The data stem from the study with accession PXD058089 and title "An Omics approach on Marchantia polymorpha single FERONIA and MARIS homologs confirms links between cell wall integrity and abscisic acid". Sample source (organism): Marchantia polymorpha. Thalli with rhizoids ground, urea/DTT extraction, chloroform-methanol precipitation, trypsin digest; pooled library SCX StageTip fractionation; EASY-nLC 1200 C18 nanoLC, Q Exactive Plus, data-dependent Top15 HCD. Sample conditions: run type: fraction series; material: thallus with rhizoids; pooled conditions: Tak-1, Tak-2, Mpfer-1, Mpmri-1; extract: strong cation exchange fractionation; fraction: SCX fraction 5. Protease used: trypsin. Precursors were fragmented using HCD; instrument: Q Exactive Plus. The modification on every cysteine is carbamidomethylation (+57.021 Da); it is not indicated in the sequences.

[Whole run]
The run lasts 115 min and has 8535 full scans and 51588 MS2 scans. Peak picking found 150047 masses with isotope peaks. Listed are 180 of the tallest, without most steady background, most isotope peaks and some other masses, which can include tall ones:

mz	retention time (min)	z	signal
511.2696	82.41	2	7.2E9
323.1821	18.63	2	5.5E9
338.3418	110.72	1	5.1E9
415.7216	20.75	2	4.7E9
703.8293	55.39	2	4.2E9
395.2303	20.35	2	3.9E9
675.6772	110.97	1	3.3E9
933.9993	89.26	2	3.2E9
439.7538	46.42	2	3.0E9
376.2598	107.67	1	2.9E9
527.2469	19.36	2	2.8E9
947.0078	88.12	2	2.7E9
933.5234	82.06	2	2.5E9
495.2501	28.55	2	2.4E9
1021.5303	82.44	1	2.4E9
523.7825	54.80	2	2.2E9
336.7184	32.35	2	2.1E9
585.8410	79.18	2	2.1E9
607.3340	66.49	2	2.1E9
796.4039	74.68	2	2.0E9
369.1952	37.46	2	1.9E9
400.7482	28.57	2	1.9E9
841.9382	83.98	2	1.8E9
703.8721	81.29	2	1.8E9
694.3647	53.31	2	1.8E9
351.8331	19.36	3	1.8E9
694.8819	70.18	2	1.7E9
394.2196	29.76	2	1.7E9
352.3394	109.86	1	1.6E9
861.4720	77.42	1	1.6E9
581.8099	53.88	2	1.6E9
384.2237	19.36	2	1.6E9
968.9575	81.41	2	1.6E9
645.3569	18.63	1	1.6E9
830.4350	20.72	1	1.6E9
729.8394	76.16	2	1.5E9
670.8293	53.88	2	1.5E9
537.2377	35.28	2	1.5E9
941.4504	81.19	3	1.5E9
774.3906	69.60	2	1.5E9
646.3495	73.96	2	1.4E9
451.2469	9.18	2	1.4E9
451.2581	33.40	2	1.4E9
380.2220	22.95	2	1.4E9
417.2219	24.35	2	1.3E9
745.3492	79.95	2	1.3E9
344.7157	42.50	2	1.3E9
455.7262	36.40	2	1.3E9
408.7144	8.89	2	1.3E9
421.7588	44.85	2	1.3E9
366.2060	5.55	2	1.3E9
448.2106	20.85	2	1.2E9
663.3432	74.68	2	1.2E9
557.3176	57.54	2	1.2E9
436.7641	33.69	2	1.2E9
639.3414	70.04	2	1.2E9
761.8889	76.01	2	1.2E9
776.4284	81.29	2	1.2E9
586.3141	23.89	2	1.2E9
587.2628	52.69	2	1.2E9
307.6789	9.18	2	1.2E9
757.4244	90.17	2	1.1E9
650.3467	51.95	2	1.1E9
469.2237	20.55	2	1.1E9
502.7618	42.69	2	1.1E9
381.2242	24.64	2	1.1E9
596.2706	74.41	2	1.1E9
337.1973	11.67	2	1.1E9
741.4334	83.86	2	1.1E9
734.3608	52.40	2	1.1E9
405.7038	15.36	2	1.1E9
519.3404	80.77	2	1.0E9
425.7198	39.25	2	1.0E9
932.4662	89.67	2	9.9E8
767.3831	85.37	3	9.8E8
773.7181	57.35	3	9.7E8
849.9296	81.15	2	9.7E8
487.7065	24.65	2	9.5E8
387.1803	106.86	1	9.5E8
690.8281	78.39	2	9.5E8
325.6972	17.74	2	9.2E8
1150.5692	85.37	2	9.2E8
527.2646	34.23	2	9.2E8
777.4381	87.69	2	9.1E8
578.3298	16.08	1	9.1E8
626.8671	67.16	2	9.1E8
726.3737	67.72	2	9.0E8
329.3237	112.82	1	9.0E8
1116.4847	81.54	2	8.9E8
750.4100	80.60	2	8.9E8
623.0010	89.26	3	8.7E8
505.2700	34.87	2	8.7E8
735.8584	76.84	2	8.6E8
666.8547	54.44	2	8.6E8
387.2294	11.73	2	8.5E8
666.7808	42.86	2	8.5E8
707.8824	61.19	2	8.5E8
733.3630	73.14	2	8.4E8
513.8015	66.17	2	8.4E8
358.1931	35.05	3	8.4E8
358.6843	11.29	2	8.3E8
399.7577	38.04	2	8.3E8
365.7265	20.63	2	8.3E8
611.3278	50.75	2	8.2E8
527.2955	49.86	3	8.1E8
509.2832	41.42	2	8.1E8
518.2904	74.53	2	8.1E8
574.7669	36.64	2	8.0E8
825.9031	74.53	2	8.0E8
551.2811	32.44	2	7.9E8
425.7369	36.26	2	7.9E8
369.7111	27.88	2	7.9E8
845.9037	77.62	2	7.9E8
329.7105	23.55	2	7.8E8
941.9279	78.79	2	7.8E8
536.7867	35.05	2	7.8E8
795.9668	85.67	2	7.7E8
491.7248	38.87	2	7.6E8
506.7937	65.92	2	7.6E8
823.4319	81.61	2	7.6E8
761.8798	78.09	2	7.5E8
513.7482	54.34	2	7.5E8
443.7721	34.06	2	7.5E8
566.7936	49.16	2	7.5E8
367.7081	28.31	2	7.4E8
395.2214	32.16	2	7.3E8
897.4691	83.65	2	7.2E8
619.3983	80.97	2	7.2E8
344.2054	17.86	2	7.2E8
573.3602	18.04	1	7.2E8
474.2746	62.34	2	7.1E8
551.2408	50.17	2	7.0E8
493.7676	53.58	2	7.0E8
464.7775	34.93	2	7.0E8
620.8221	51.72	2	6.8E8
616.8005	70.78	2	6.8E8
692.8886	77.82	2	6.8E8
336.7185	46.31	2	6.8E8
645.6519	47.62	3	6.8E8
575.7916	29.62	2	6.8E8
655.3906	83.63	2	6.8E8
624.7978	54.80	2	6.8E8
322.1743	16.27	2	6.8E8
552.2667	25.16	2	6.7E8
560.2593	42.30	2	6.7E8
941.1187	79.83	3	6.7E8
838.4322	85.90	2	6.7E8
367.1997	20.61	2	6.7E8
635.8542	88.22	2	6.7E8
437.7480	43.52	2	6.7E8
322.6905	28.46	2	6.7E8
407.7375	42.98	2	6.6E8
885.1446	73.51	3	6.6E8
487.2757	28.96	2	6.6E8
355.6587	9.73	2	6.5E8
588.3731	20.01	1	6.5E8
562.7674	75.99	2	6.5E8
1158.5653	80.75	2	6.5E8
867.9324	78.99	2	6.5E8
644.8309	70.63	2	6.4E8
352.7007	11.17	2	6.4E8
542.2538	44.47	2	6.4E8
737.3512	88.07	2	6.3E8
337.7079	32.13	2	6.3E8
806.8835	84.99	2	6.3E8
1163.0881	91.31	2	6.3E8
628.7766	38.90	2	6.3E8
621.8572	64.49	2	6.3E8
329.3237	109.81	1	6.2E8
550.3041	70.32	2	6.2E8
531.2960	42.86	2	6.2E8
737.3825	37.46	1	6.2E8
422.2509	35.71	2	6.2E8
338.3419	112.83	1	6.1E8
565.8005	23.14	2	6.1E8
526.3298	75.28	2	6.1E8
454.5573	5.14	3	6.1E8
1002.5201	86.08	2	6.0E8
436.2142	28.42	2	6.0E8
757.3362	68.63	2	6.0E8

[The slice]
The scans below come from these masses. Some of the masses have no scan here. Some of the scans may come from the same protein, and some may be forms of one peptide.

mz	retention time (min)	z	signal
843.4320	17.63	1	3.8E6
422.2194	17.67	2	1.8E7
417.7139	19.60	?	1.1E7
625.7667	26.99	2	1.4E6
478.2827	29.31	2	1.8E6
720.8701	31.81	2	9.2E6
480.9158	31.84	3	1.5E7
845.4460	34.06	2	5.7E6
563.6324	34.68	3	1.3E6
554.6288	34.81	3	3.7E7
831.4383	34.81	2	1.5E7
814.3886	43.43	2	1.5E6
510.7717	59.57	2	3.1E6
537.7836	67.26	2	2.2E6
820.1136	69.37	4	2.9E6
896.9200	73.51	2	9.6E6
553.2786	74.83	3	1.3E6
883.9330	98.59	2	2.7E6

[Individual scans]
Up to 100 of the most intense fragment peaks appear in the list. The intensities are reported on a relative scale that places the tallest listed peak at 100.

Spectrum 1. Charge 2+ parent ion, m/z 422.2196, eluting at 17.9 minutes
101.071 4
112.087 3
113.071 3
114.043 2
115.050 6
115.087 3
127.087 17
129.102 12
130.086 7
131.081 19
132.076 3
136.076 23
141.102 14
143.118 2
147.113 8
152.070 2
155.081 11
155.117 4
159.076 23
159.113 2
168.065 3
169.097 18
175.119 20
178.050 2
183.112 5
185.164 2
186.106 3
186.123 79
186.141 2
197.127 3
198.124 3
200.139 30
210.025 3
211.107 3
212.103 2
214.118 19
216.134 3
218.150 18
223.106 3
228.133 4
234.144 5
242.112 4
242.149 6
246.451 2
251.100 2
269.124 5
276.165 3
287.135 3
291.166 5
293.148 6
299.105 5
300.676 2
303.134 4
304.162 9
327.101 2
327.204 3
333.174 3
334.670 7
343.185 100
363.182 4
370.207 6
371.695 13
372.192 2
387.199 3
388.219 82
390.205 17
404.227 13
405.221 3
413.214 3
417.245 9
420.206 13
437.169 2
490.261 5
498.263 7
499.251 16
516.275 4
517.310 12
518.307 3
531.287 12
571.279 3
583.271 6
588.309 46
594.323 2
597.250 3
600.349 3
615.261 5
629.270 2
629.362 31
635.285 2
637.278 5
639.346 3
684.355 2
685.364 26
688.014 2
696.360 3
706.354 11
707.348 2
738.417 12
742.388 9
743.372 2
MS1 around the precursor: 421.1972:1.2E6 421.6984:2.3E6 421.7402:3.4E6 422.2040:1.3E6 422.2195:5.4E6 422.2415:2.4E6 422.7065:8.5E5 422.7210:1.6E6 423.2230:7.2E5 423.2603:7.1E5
Rank 1: TGPGNLER (0.99)
Protein: DUF3143 domain-containing protein (AXG93_2515s1380, A0A176W598)
Explained peaks:
imm(R-NH3): 112.09
a2: 131.08
b2: 159.08
y1: 175.12
int GPG: 212.10
a3: 228.13
int PGN: 269.12
y2-NH3: 287.14
y2: 304.16
y6-NH3 2+: 334.67
y6 2+: 343.19
y7-NH3 2+: 363.18
y7 2+: 371.70
precursor-H2O 2+: 413.21
y3: 417.25
y4: 531.29
y5-NH3: 571.28
y5: 588.31
y6: 685.36
y7: 742.39

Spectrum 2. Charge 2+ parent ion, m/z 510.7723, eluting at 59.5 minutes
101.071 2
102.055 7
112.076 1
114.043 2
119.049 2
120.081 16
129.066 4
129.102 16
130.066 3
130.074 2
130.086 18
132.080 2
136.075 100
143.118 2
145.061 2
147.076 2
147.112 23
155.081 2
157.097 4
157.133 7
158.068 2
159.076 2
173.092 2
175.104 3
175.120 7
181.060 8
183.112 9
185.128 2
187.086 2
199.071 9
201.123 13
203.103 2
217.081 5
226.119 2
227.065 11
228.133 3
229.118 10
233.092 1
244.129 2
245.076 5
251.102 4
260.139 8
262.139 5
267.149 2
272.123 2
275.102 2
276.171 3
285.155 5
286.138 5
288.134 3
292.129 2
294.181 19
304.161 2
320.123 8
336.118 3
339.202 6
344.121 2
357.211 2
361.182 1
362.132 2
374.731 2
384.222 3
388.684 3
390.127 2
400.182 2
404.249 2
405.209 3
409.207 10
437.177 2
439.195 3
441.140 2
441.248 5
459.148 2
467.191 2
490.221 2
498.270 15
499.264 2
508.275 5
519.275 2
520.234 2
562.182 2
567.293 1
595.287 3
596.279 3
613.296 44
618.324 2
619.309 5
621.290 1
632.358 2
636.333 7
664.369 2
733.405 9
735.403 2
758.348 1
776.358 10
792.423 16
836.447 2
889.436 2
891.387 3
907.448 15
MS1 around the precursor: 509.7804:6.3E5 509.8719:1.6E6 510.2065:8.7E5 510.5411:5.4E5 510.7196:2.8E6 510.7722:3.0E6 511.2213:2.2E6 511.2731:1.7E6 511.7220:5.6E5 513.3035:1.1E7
Rank 1: LDGVQVFDK (0.99)
Protein: Origin recognition complex subunit 1 (AXG93_4689s1570, A0A176WKH3)
Explained peaks:
imm(Q): 101.07
imm(F): 120.08
y1-H2O: 129.10
y1-NH3: 130.09
y1: 147.11
a2: 201.12
b2: 229.12
y2-H2O: 244.13
y2: 262.14
int DGV: 272.12
int GVQ: 285.16
b3: 286.14
int GVQV: 384.22
int DGVQ: 400.18
y3: 409.21
y4: 508.28
y5-H2O: 618.32
y5-NH3: 619.31
y5: 636.33
y6: 735.40
y7: 792.42
y8-H2O: 889.44
y8: 907.45

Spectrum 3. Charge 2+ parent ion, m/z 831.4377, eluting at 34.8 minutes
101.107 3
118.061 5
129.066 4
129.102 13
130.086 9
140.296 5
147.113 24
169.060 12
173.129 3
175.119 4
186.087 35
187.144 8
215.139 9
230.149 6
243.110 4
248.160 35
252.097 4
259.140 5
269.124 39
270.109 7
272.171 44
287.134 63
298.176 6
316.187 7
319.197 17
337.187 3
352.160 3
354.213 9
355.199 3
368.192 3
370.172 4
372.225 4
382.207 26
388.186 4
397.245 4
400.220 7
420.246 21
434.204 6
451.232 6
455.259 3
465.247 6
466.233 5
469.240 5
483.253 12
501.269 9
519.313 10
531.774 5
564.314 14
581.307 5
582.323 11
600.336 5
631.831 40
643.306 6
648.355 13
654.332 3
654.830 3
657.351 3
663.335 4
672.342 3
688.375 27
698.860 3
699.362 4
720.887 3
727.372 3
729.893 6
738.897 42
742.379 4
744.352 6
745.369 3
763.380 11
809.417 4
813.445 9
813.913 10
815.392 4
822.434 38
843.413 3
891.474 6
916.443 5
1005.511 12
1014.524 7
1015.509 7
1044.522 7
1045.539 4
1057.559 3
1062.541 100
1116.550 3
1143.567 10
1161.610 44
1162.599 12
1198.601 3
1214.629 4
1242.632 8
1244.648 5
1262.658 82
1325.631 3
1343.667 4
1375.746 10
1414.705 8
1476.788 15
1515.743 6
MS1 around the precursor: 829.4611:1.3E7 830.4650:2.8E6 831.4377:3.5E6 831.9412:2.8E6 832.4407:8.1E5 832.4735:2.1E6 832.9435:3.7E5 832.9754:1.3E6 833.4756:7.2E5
Rank 1: GQTITVGNKDEVTATK (0.99)
Protein: Uncharacterized protein (MARPO_0018s0008, A0A2R6XFC9)
Explained peaks:
imm(K): 101.11
y1-H2O: 129.10
y1-NH3: 130.09
y1: 147.11
b2-NH3: 169.06
b2: 186.09
int TI-CO: 187.14
int TI: 215.14
y2-H2O: 230.15
y2: 248.16
a3: 259.14
b3-H2O: 269.12
b3-NH3: 270.11
b3: 287.13
int TIT-H2O: 298.18
int TIT: 316.19
y3: 319.20
a4: 372.23
b4-H2O: 382.21
b4: 400.22
y4: 420.25
b5-H2O: 483.25
b5: 501.27
y5: 519.31
y10 2+: 531.77
y11 2+: 581.31
b6-H2O: 582.32
b6: 600.34
y12 2+: 631.83
y6: 648.36
b7: 657.35
b13-H2O 2+: 663.34
b13 2+: 672.34
y13 2+: 688.38
b14-H2O 2+: 698.86
b14-H2O 2+ 13C: 699.36
y14-H2O 2+: 729.89
y14 2+: 738.90
y7-H2O: 745.37
y7: 763.38
precursor-H2O 2+: 822.43
y8: 891.47
y9: 1005.51
b10: 1014.52
y10-H2O: 1044.52
y10: 1062.54
b11: 1143.57
y11: 1161.61
a12: 1214.63
b12: 1242.63
y12-H2O: 1244.65
y12: 1262.66
b13: 1343.67
y13: 1375.75
b14: 1414.71
y14: 1476.79

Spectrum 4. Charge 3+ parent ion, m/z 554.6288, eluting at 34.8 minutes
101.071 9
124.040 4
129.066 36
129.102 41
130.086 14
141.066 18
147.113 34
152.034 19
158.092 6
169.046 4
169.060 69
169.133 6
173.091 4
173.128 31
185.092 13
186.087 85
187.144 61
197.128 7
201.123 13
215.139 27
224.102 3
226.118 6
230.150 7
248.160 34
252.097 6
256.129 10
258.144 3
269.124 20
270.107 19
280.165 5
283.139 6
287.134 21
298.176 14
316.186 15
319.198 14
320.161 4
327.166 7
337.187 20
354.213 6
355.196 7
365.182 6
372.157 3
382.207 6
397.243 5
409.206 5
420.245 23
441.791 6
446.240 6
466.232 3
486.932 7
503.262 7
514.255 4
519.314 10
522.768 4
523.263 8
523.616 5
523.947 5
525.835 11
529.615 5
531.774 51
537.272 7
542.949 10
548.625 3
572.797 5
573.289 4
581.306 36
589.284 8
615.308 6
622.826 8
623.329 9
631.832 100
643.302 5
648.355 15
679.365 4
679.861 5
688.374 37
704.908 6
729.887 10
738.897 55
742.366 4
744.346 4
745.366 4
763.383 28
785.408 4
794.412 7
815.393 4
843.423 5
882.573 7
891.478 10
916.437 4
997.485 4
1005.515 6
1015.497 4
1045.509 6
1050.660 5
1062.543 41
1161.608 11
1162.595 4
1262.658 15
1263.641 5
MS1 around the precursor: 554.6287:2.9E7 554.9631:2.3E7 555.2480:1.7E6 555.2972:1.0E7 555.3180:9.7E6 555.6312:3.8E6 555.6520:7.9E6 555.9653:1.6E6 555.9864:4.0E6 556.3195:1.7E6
The same neutral mass as scan 3, at another charge and at about the same time. The peaks in common include scan 3's y10, y10 2+, y11, y11 2+, y12, y12 2+, y13 2+ and y14 2+.
Rank 1: GQTITVGNKDEVTATK (0.99)
Protein: Uncharacterized protein (MARPO_0018s0008, A0A2R6XFC9)
Explained peaks:
imm(Q): 101.07
y1-H2O: 129.10
y1-NH3: 130.09
y1: 147.11
a2: 158.09
b2-NH3: 169.06
int TA: 173.09
int TV-CO: 173.13
b2: 186.09
int TI-CO: 187.14
int TI-H2O: 197.13
int TV: 201.12
int TI: 215.14
y2-H2O: 230.15
y2: 248.16
int TVG: 258.14
b3-H2O: 269.12
b3-NH3: 270.11
b3: 287.13
int TIT-H2O: 298.18
int TIT: 316.19
y3: 319.20
b4-H2O: 382.21
y4: 420.25
y8 2+: 446.24
y9 2+: 503.26
y5: 519.31
y10-H2O 2+: 522.77
y10-NH3 2+: 523.26
y10 2+: 531.77
precursor-H2O 3+: 548.63
y11-NH3 2+: 572.80
y11 2+: 581.31
y12-H2O 2+: 622.83
y12-H2O 2+ 13C: 623.33
y12 2+: 631.83
y6: 648.36
y13-H2O 2+: 679.37
y13-NH3 2+: 679.86
y13 2+: 688.37
y14-H2O 2+: 729.89
y14 2+: 738.90
y7-H2O: 745.37
y7: 763.38
y15-NH3 2+: 794.41
y8: 891.48
b10-NH3: 997.49
y9: 1005.52
y10-NH3: 1045.51
y10: 1062.54
y11: 1161.61
y12: 1262.66

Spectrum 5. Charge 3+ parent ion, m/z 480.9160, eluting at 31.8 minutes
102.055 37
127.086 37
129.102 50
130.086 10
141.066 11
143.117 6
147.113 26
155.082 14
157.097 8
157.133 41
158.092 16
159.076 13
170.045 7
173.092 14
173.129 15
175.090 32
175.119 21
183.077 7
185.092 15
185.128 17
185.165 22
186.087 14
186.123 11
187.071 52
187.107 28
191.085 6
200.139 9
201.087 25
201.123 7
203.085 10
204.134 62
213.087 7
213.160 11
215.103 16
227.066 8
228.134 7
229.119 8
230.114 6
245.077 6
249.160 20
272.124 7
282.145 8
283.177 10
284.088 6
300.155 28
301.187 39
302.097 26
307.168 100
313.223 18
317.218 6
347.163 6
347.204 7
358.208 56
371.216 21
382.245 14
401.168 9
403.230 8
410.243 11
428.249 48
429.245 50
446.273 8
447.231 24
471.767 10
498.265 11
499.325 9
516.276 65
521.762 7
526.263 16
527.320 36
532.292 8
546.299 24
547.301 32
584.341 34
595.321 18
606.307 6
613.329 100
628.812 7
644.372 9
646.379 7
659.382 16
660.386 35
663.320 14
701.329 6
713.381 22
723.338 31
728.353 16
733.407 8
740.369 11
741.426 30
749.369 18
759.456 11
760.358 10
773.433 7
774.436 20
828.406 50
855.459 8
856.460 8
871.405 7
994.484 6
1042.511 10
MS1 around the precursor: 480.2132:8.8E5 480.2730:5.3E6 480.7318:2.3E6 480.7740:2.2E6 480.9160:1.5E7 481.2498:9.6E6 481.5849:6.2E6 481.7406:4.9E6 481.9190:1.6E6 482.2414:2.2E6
Rank 1: KALDVGEDPSAGPGK (0.99)
Protein: Uncharacterized protein (MARPO_0018s0008, A0A2R6XFC9)
Explained peaks:
imm(E): 102.06
int GP-CO: 127.09
y1-H2O: 129.10
y1-NH3: 130.09
int SA-H2O: 141.07
y1: 147.11
int GP: 155.08
int VG: 157.10
int AL-CO: 157.13
int SA: 159.08
int PS: 185.09
int AL: 185.13
y2-H2O: 186.12
int GE: 187.07
y2-NH3: 187.11
b2: 200.14
int LD-CO: 201.12
y2: 204.13
int DP: 213.09
int DV: 215.10
int ED-H2O: 227.07
int LD: 229.12
int ED: 245.08
int DVG: 272.12
y3-H2O: 283.18
int GED-H2O: 284.09
y3: 301.19
int GED: 302.10
y7 2+: 307.17
b3: 313.22
y4: 358.21
int DVGE: 401.17
b4-H2O: 410.24
b4: 428.25
y5: 429.25
y6-H2O: 498.27
a5: 499.33
y6: 516.28
b5: 527.32
b6: 584.34
y7-H2O: 595.32
y7: 613.33
b7: 713.38
y8: 728.35
b8: 828.41
b10-H2O: 994.48
Probably co-isolated: EAVLVNASR (2+, m/z 479.77): y1 175.12, b2 201.09, b3 300.16, y4 447.23, y5 546.30, y6 659.38

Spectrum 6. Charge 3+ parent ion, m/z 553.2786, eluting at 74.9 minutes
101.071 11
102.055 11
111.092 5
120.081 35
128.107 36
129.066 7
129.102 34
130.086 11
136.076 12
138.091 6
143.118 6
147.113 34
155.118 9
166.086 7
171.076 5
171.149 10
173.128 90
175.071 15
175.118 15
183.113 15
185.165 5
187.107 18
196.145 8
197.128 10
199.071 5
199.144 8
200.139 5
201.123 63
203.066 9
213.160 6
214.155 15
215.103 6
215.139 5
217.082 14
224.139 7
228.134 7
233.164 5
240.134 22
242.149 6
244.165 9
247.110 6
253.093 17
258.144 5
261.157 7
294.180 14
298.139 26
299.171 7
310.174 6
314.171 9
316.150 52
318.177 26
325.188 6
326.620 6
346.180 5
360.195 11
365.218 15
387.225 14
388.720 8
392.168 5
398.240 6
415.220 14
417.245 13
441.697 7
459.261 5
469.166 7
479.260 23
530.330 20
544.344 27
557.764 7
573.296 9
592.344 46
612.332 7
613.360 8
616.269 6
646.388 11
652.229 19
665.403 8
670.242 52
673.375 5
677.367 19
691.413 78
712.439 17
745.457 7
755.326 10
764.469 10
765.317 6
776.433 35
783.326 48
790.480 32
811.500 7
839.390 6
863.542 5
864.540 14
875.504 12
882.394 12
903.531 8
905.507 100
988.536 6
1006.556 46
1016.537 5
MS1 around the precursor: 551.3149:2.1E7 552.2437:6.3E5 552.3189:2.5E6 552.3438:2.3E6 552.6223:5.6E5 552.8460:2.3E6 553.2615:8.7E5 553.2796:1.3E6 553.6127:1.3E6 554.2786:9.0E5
Rank 1: DHTDSNIVVM[+15.9949]LVGNK (0.99)
Protein: Uncharacterized protein (MARPO_0018s0008, A0A2R6XFC9)
Explained peaks:
y1-H2O: 129.10
y1-NH3: 130.09
y1: 147.11
b2: 253.09
y2: 261.16
y3: 318.18
b6-H2O 2+: 326.62
int VVM[+15.9949]: 346.18
int VM[+15.9949]L: 360.20
y7 2+: 388.72
b7 2+: 392.17
y4: 417.25
b8 2+: 441.70
int IVVM[+15.9949]: 459.26
b4: 469.17
y5: 530.33
b6-H2O: 652.23
b6: 670.24
y6: 677.37
y7-CH4SO: 712.44
a7: 755.33
b7-H2O: 765.32
y7: 776.43
b7: 783.33
y8-CH4SO: 811.50
y8: 875.50
b8: 882.39
Probably co-isolated: VTDVVLNAFK (2+, m/z 553.31): b2 201.12, y2 294.18, b3 316.15, y3 365.22, b4 415.22, y4 479.26, y5 592.34, y6 691.41, y7 790.48, y8 905.51, y9 1006.56

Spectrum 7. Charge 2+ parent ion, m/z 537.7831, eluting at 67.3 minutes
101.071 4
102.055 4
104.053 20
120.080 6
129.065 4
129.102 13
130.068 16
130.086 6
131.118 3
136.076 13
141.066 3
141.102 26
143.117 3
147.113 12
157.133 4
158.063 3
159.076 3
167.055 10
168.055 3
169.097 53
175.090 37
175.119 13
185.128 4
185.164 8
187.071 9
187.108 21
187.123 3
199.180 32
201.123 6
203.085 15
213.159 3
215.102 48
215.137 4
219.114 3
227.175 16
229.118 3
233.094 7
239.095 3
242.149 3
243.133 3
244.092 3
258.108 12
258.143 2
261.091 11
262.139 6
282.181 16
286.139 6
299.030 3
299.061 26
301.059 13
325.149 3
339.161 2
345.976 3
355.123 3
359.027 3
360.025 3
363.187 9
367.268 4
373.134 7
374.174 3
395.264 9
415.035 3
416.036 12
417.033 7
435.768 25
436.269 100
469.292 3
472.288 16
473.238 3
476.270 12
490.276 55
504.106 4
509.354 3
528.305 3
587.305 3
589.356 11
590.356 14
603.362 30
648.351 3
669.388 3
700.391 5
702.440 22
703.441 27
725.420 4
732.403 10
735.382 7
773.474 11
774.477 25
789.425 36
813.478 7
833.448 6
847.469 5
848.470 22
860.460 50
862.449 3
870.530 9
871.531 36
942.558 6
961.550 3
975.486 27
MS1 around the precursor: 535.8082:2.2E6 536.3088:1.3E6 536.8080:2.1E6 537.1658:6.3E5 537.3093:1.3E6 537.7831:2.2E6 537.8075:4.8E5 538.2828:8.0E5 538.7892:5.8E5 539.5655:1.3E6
Rank 1: VDAGELPAFR (0.99)
Protein: Origin recognition complex subunit 1 (AXG93_4689s1570, A0A176WKH3)
Explained peaks:
imm(E): 102.06
imm(F): 120.08
y1: 175.12
a2: 187.11
b2: 215.10
int DAG: 244.09
int AGE: 258.11
a3: 258.14
int LPA: 282.18
b3: 286.14
b4-H2O: 325.15
int DAGE: 373.13
y4: 490.28
y5: 603.36
y6: 732.40
y7: 789.43
y8: 860.46
y9: 975.49
Probably co-isolated: MAPAIILTDK (2+, m/z 536.81): y1 147.11, b2 203.09, y2 262.14, y3 363.19, y4 476.27, y5 589.36, y6 702.44, y7 773.47, y8 870.53

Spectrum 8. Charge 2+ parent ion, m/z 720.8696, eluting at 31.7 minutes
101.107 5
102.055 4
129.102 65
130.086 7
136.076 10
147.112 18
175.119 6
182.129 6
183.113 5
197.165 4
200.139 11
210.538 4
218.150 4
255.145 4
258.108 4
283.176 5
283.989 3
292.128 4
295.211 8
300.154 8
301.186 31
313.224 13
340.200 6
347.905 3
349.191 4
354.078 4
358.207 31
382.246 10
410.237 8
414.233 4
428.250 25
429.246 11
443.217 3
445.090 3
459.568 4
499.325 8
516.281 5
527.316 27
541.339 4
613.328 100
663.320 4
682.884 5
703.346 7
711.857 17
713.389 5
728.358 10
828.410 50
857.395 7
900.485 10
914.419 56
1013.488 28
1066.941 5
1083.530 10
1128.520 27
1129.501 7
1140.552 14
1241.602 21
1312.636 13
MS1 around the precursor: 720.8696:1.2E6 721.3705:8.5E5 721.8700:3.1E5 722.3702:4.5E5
Same neutral mass as scan 5, at another charge and at about the same time. The peaks in common include that scan's b8, y1, y3, y4, y5, y6, y7 and y8.
Rank 1: KALDVGEDPSAGPGK (0.99)
Protein: Uncharacterized protein (MARPO_0018s0008, A0A2R6XFC9)
Explained peaks:
a1: 101.11
imm(E): 102.06
y1-H2O: 129.10
y1-NH3: 130.09
y1: 147.11
b2-H2O: 182.13
b2-NH3: 183.11
b2: 200.14
y3-H2O: 283.18
b3-H2O: 295.21
int ALD: 300.15
y3: 301.19
b3: 313.22
y4-H2O: 340.20
y4: 358.21
b4-H2O: 410.24
b4: 428.25
y5: 429.25
a5: 499.33
y6: 516.28
b5: 527.32
y7: 613.33
precursor-H2O 2+: 711.86
b7: 713.39
y8: 728.36
b8: 828.41
y9: 857.40
y10: 914.42
y11: 1013.49
b11: 1083.53
y12: 1128.52
b12: 1140.55
y13: 1241.60
y14: 1312.64

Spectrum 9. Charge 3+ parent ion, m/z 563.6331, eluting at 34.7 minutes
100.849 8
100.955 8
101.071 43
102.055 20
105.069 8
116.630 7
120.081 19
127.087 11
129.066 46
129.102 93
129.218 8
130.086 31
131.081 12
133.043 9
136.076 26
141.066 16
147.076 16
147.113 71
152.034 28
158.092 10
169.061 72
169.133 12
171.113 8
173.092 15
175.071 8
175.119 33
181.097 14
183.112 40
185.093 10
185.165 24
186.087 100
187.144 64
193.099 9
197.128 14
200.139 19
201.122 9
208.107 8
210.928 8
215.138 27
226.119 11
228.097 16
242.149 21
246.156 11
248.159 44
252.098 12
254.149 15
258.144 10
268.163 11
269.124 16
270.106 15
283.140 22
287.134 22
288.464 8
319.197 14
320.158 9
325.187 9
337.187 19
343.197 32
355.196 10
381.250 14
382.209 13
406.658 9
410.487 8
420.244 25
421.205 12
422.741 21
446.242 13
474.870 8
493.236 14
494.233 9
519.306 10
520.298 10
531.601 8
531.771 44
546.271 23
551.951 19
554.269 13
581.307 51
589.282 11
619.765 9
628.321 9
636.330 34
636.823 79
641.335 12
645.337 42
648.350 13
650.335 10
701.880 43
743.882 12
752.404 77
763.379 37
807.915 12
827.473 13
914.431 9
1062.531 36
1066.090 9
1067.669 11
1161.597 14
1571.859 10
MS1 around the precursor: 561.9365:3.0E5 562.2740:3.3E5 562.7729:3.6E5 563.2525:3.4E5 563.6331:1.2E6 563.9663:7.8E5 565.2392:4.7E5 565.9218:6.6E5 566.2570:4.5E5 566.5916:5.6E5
Rank 1: GQTIQVGNKDEVTATK (0.99)
Protein: a variant or close relative of Uncharacterized protein (MARPO_0018s0008, A0A2R6XFC9)
Explained peaks:
imm(Q): 101.07
imm(E): 102.06
y1-H2O: 129.10
y1-NH3: 130.09
y1: 147.11
a2: 158.09
b2-NH3: 169.06
int TA: 173.09
int VT-H2O: 183.11
b2: 186.09
int TI-CO: 187.14
int TI-H2O: 197.13
int VT: 201.12
int TI: 215.14
int IQ: 242.15
y2: 248.16
b3-H2O: 269.12
b3-NH3: 270.11
b3: 287.13
y3: 319.20
int QTI-H2O: 325.19
int QTI: 343.20
b4-H2O: 382.21
y4: 420.24
y8 2+: 446.24
y5: 519.31
y10 2+: 531.77
y11 2+: 581.31
y12-H2O 2+: 636.33
y12-NH3 2+: 636.82
y12 2+: 645.34
y6: 648.35
y13 2+: 701.88
y14-NH3 2+: 743.88
y14 2+: 752.40
y7: 763.38
y15-NH3 2+: 807.92
y10: 1062.53
y11: 1161.60

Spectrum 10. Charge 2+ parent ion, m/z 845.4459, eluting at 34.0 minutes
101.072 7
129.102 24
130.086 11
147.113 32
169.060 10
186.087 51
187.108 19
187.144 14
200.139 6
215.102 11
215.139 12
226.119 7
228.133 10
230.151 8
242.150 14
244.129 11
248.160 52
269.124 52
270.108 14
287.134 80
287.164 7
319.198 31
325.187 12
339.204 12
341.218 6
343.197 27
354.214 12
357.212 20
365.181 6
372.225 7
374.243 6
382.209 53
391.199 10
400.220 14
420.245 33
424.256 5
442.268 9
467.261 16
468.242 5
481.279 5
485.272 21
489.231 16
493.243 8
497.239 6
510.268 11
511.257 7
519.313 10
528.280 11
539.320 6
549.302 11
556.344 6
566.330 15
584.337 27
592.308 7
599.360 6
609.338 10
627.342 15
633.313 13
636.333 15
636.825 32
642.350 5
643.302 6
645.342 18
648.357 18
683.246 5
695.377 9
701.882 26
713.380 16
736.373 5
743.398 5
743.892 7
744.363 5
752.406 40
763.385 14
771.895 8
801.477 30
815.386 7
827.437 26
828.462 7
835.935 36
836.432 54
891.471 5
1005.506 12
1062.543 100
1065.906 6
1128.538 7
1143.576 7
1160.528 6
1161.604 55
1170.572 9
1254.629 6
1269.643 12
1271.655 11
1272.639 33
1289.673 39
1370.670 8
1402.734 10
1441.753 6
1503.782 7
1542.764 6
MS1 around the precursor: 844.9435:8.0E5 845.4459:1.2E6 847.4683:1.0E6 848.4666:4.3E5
Rank 1: GQTIQVGNKDEVTATK as its M+1 isotope (0.99)
Protein: a variant or close relative of Uncharacterized protein (MARPO_0018s0008, A0A2R6XFC9)
Explained peaks:
imm(Q): 101.07
y1-H2O: 129.10
y1-NH3: 130.09
y1: 147.11
b2-NH3: 169.06
b2: 186.09
int TI-CO: 187.14
int QV-CO: 200.14
int TI: 215.14
int QV: 228.13
y2-H2O: 230.15
int IQ: 242.15
int KD: 244.13
y2: 248.16
b3-H2O: 269.12
b3-NH3: 270.11
b3: 287.13
y3: 319.20
int QTI-H2O: 325.19
int IQV: 341.22
int QTI: 343.20
a4: 372.23
b4-H2O: 382.21
b4: 400.22
y4: 420.25
int TIQV: 442.27
b5-H2O: 510.27
b5-NH3: 511.26
y5: 519.31
b5: 528.28
b6-H2O: 609.34
b6: 627.34
y12-H2O 2+: 636.33
y12-NH3 2+: 636.83
y12 2+: 645.34
y6: 648.36
y13 2+: 701.88
y14-H2O 2+: 743.40
y14-NH3 2+: 743.89
y14 2+: 752.41
y7: 763.39
b15 2+: 771.90
precursor-H2O 2+: 835.94
precursor-NH3 2+: 836.43
y8: 891.47
y9: 1005.51
y10: 1062.54
y11: 1161.60
b11: 1170.57
b12: 1269.64
y12-H2O: 1271.66
y12-NH3: 1272.64
y12: 1289.67
b13: 1370.67
y13: 1402.73
b14: 1441.75
y14: 1503.78
b15: 1542.76

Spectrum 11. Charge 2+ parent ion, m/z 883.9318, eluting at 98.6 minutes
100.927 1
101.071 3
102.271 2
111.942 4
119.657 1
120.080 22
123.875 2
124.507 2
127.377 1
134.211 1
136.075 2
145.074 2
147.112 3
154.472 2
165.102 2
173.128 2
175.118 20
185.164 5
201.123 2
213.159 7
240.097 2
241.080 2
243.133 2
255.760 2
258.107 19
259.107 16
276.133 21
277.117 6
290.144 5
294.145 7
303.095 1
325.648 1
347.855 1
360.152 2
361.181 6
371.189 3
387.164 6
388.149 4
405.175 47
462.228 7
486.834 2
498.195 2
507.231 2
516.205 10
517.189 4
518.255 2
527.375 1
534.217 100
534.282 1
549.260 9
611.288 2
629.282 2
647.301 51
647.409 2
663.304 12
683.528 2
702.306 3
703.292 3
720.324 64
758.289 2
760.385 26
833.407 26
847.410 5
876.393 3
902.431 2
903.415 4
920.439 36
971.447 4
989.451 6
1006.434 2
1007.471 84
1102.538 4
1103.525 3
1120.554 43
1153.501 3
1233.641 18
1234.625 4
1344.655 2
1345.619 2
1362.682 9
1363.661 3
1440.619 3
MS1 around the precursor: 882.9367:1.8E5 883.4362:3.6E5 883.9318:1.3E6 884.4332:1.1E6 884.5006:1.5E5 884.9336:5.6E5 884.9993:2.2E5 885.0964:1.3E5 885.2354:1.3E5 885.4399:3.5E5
Rank 1: [+42.0106]-SFQELLSSLGNSTADR (0.99)
Protein: Origin recognition complex subunit 1 (AXG93_4689s1570, A0A176WKH3)
Explained peaks:
imm(Q): 101.07
imm(F): 120.08
int LS-CO: 173.13
y1: 175.12
int LS: 201.12
int QE-H2O: 240.10
int EL: 243.13
int QE: 258.11
b2-H2O: 259.11
int FQ: 276.13
b2: 277.12
y2: 290.14
int GNST: 360.15
y3: 361.18
int QEL: 371.19
b3-H2O: 387.16
b3-NH3: 388.15
b3: 405.18
y4: 462.23
b4-H2O: 516.21
b4-NH3: 517.19
int FQEL: 518.26
b4: 534.22
y5: 549.26
b5: 647.30
y6: 663.30
y7-NH3: 703.29
y7: 720.32
b6: 760.39
y8: 833.41
b7: 847.41
y9-H2O: 902.43
y9-NH3: 903.42
y9: 920.44
y10-H2O: 989.45
y10: 1007.47
y11-H2O: 1102.54
y11-NH3: 1103.53
y11: 1120.55
y12: 1233.64
y13: 1362.68

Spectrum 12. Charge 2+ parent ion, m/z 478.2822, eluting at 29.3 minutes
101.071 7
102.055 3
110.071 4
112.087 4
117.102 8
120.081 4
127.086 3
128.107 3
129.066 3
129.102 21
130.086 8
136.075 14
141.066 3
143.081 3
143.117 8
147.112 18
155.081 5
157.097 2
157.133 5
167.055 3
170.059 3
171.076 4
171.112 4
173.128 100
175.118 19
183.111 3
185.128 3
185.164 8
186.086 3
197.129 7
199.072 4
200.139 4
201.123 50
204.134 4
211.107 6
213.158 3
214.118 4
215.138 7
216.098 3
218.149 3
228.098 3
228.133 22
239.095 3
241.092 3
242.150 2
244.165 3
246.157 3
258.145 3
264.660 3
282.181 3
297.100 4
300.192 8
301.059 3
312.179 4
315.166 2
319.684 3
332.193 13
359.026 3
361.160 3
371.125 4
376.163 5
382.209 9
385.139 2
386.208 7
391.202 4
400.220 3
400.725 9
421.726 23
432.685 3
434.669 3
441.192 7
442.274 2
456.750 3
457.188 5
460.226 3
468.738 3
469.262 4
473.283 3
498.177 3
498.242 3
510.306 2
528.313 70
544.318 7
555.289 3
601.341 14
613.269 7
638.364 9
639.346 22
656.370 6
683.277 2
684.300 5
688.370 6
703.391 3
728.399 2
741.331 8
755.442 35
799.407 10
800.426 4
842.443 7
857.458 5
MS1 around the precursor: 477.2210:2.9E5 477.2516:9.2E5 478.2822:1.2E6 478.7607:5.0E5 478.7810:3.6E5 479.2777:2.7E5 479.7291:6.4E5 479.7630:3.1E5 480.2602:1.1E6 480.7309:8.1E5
Rank 1: SIVQPVGQK (0.98)
Protein: U1-type domain-containing protein (AXG93_2035s1540, A0A176VPC7)
Explained peaks:
imm(Q): 101.07
y1-H2O: 129.10
y1-NH3: 130.09
y1: 147.11
int VG: 157.10
a2: 173.13
b2-H2O: 183.11
int IV-CO: 185.16
int GQ: 186.09
int PV: 197.13
int VQ-CO: 200.14
b2: 201.12
int IV: 213.16
int VQ: 228.13
y2-NH3: 258.15
y5 2+: 264.66
b3-H2O: 282.18
b3: 300.19
y3-NH3: 315.17
y3: 332.19
int QPVG: 382.21
y5: 528.31
y6-NH3: 639.35
y6: 656.37
y7: 755.44

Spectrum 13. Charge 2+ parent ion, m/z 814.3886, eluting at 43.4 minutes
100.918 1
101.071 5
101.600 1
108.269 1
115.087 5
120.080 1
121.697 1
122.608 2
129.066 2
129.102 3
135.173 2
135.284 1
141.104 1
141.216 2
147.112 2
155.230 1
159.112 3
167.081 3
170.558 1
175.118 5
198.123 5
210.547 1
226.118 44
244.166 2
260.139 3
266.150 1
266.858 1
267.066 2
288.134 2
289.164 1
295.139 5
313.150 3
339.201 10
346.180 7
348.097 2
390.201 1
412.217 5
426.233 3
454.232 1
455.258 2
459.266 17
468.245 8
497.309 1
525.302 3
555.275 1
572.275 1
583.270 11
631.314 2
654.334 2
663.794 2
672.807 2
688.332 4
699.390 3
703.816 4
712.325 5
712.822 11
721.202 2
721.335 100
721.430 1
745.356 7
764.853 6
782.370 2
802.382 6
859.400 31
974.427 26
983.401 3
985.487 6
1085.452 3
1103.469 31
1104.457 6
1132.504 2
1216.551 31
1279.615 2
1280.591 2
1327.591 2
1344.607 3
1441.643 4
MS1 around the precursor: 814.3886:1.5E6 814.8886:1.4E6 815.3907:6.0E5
Rank 1: VSPQLEDGGGGGDIGNR (0.99)
Protein: Uncharacterized protein (AXG93_2891s1480, A0A176WNF6)
Explained peaks:
imm(Q): 101.07
a2: 159.11
y1: 175.12
int PQ-CO: 198.12
int PQ: 226.12
b3-H2O: 266.15
y2: 289.16
int SPQ-H2O: 295.14
int SPQ: 313.15
int PQL: 339.20
y3: 346.18
b4: 412.22
int SPQL: 426.23
y4: 459.27
int PQLE: 468.25
a5: 497.31
b5: 525.30
int PQLED: 583.27
y6: 631.31
y14 2+: 672.81
y7: 688.33
y15-H2O 2+: 712.33
y15-NH3 2+: 712.82
y15 2+: 721.34
y8: 745.36
y16 2+: 764.85
y9: 802.38
y10: 859.40
y11: 974.43
y12-H2O: 1085.45
y12: 1103.47
y13: 1216.55
y14-NH3: 1327.59
y14: 1344.61

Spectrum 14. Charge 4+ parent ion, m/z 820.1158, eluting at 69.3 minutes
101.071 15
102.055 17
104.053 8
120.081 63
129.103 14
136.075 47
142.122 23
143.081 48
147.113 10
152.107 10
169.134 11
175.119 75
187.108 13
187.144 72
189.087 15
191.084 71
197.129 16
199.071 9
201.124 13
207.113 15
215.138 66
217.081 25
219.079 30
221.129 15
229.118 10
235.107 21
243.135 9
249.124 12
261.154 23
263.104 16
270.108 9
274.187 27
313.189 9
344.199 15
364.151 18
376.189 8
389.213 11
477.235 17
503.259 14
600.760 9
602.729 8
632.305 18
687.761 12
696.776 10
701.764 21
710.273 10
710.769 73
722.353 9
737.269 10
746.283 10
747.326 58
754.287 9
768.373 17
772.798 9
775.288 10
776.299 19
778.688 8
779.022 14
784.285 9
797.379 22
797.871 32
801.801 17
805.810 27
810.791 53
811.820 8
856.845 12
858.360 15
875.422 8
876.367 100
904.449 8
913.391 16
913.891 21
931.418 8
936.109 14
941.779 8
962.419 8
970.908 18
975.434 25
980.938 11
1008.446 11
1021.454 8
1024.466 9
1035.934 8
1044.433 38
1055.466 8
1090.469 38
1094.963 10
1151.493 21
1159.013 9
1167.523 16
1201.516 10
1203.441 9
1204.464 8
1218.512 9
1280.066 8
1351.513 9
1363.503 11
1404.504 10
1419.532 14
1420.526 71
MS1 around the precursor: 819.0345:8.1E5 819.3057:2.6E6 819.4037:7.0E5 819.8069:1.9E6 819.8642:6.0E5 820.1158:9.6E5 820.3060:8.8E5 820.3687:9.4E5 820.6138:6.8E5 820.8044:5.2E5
Rank 1: LTFDLEDTDEHPKTEDATQDVEDENQGGK as its M+1 isotope (0.90)
Protein: Origin recognition complex subunit 1 (AXG93_4689s1570, A0A176WKH3)
Explained peaks:
imm(Q): 101.07
imm(E): 102.06
imm(F): 120.08
y1-H2O: 129.10
y1: 147.11
y2-NH3: 187.11
a2: 187.14
b2-H2O: 197.13
b2: 215.14
y3: 261.15
b3-H2O: 344.20
int TFD: 364.15
int FDL: 376.19
y4: 389.21
b4: 477.24
y5: 503.26
y11-H2O 2+: 600.76
y6: 632.31
y7: 747.33
y8-H2O: 858.36
y8: 876.37
b17-NH3 2+: 970.91
y9: 975.43
y18 2+: 980.94
y27 3+: 1021.45
y10: 1090.47
b20 2+: 1151.49
y11-NH3: 1201.52
y11: 1218.51

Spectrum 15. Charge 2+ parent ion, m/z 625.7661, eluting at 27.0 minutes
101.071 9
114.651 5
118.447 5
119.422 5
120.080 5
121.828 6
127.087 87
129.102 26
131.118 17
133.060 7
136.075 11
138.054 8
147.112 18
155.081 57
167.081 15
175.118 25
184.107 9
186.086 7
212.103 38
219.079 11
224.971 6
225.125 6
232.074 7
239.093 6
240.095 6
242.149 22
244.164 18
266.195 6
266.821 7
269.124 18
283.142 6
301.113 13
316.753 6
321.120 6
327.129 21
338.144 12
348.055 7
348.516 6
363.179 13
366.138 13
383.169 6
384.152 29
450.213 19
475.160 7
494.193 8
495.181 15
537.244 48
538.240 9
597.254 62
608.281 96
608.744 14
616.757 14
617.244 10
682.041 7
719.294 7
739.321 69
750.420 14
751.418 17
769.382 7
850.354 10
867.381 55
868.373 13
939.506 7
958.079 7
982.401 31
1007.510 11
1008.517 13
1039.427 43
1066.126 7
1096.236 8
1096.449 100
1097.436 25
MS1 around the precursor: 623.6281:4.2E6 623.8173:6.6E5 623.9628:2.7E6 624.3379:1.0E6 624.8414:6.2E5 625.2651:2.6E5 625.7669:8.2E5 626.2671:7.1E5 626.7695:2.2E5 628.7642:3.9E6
Rank 1: GPGGDQMASSGMR (0.99)
Protein: TOG domain-containing protein (Mp_3g24000, A0AAF6B465)
Explained peaks:
imm(Q): 101.07
a2: 127.09
b2: 155.08
y1: 175.12
a3: 184.11
b3: 212.10
b4: 269.12
int GDQ: 301.11
int PGGD: 327.13
y3: 363.18
b5-H2O: 366.14
b5: 384.15
y4: 450.21
b6-NH3: 495.18
y5: 537.24
y12 2+: 597.25
y6: 608.28
precursor-H2O 2+: 616.76
y7: 739.32
y8-NH3: 850.35
y8: 867.38
y9: 982.40
y10: 1039.43
y11: 1096.45

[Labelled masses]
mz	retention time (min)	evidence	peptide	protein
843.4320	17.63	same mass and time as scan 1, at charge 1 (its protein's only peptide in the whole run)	TGPGNLER	DUF3143 domain-containing protein (A0A176W598) (rests on one peptide)
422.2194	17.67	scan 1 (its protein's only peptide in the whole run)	TGPGNLER	DUF3143 domain-containing protein (A0A176W598) (rests on one peptide)
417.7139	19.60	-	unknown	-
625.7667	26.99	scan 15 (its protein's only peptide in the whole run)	GPGGDQMASSGMR	TOG domain-containing protein (A0AAF6B465) (rests on one peptide)
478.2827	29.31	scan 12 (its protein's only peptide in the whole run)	SIVQPVGQK	U1-type domain-containing protein (A0A176VPC7) (rests on one peptide)
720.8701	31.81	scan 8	KALDVGEDPSAGPGK	Uncharacterized protein (A0A2R6XFC9)
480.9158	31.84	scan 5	KALDVGEDPSAGPGK	Uncharacterized protein (A0A2R6XFC9)
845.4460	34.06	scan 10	GQTIQVGNKDEVTATK as its M+1 isotope	a variant or close relative of Uncharacterized protein (A0A2R6XFC9)
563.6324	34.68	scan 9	GQTIQVGNKDEVTATK	a variant or close relative of Uncharacterized protein (A0A2R6XFC9)
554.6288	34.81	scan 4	GQTITVGNKDEVTATK	Uncharacterized protein (A0A2R6XFC9)
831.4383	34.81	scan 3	GQTITVGNKDEVTATK	Uncharacterized protein (A0A2R6XFC9)
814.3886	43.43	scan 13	VSPQLEDGGGGGDIGNR	Uncharacterized protein (A0A176WNF6)
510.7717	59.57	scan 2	LDGVQVFDK	Origin recognition complex subunit 1 (A0A176WKH3)
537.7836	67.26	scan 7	VDAGELPAFR	Origin recognition complex subunit 1 (A0A176WKH3)
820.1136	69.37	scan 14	LTFDLEDTDEHPKTEDATQDVEDENQGGK as its M+1 isotope	Origin recognition complex subunit 1 (A0A176WKH3)
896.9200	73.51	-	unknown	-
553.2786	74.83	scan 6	DHTDSNIVVM[+15.9949]LVGNK	Uncharacterized protein (A0A2R6XFC9)
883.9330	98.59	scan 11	[+42.0106]-SFQELLSSLGNSTADR	Origin recognition complex subunit 1 (A0A176WKH3)

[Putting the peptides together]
- Scans 2, 7, 11 and 14: 4 peptides of Origin recognition complex subunit 1 (AXG93_4689s1570, A0A176WKH3). These scans cover residues 2-17, 471-499, 984-993 and 1126-1134 of its 1343 residues.
- Scans 3, 4, 5, 6, 8, 9 and 10: 4 peptides of Uncharacterized protein (MARPO_0018s0008, A0A2R6XFC9) or of its close relatives.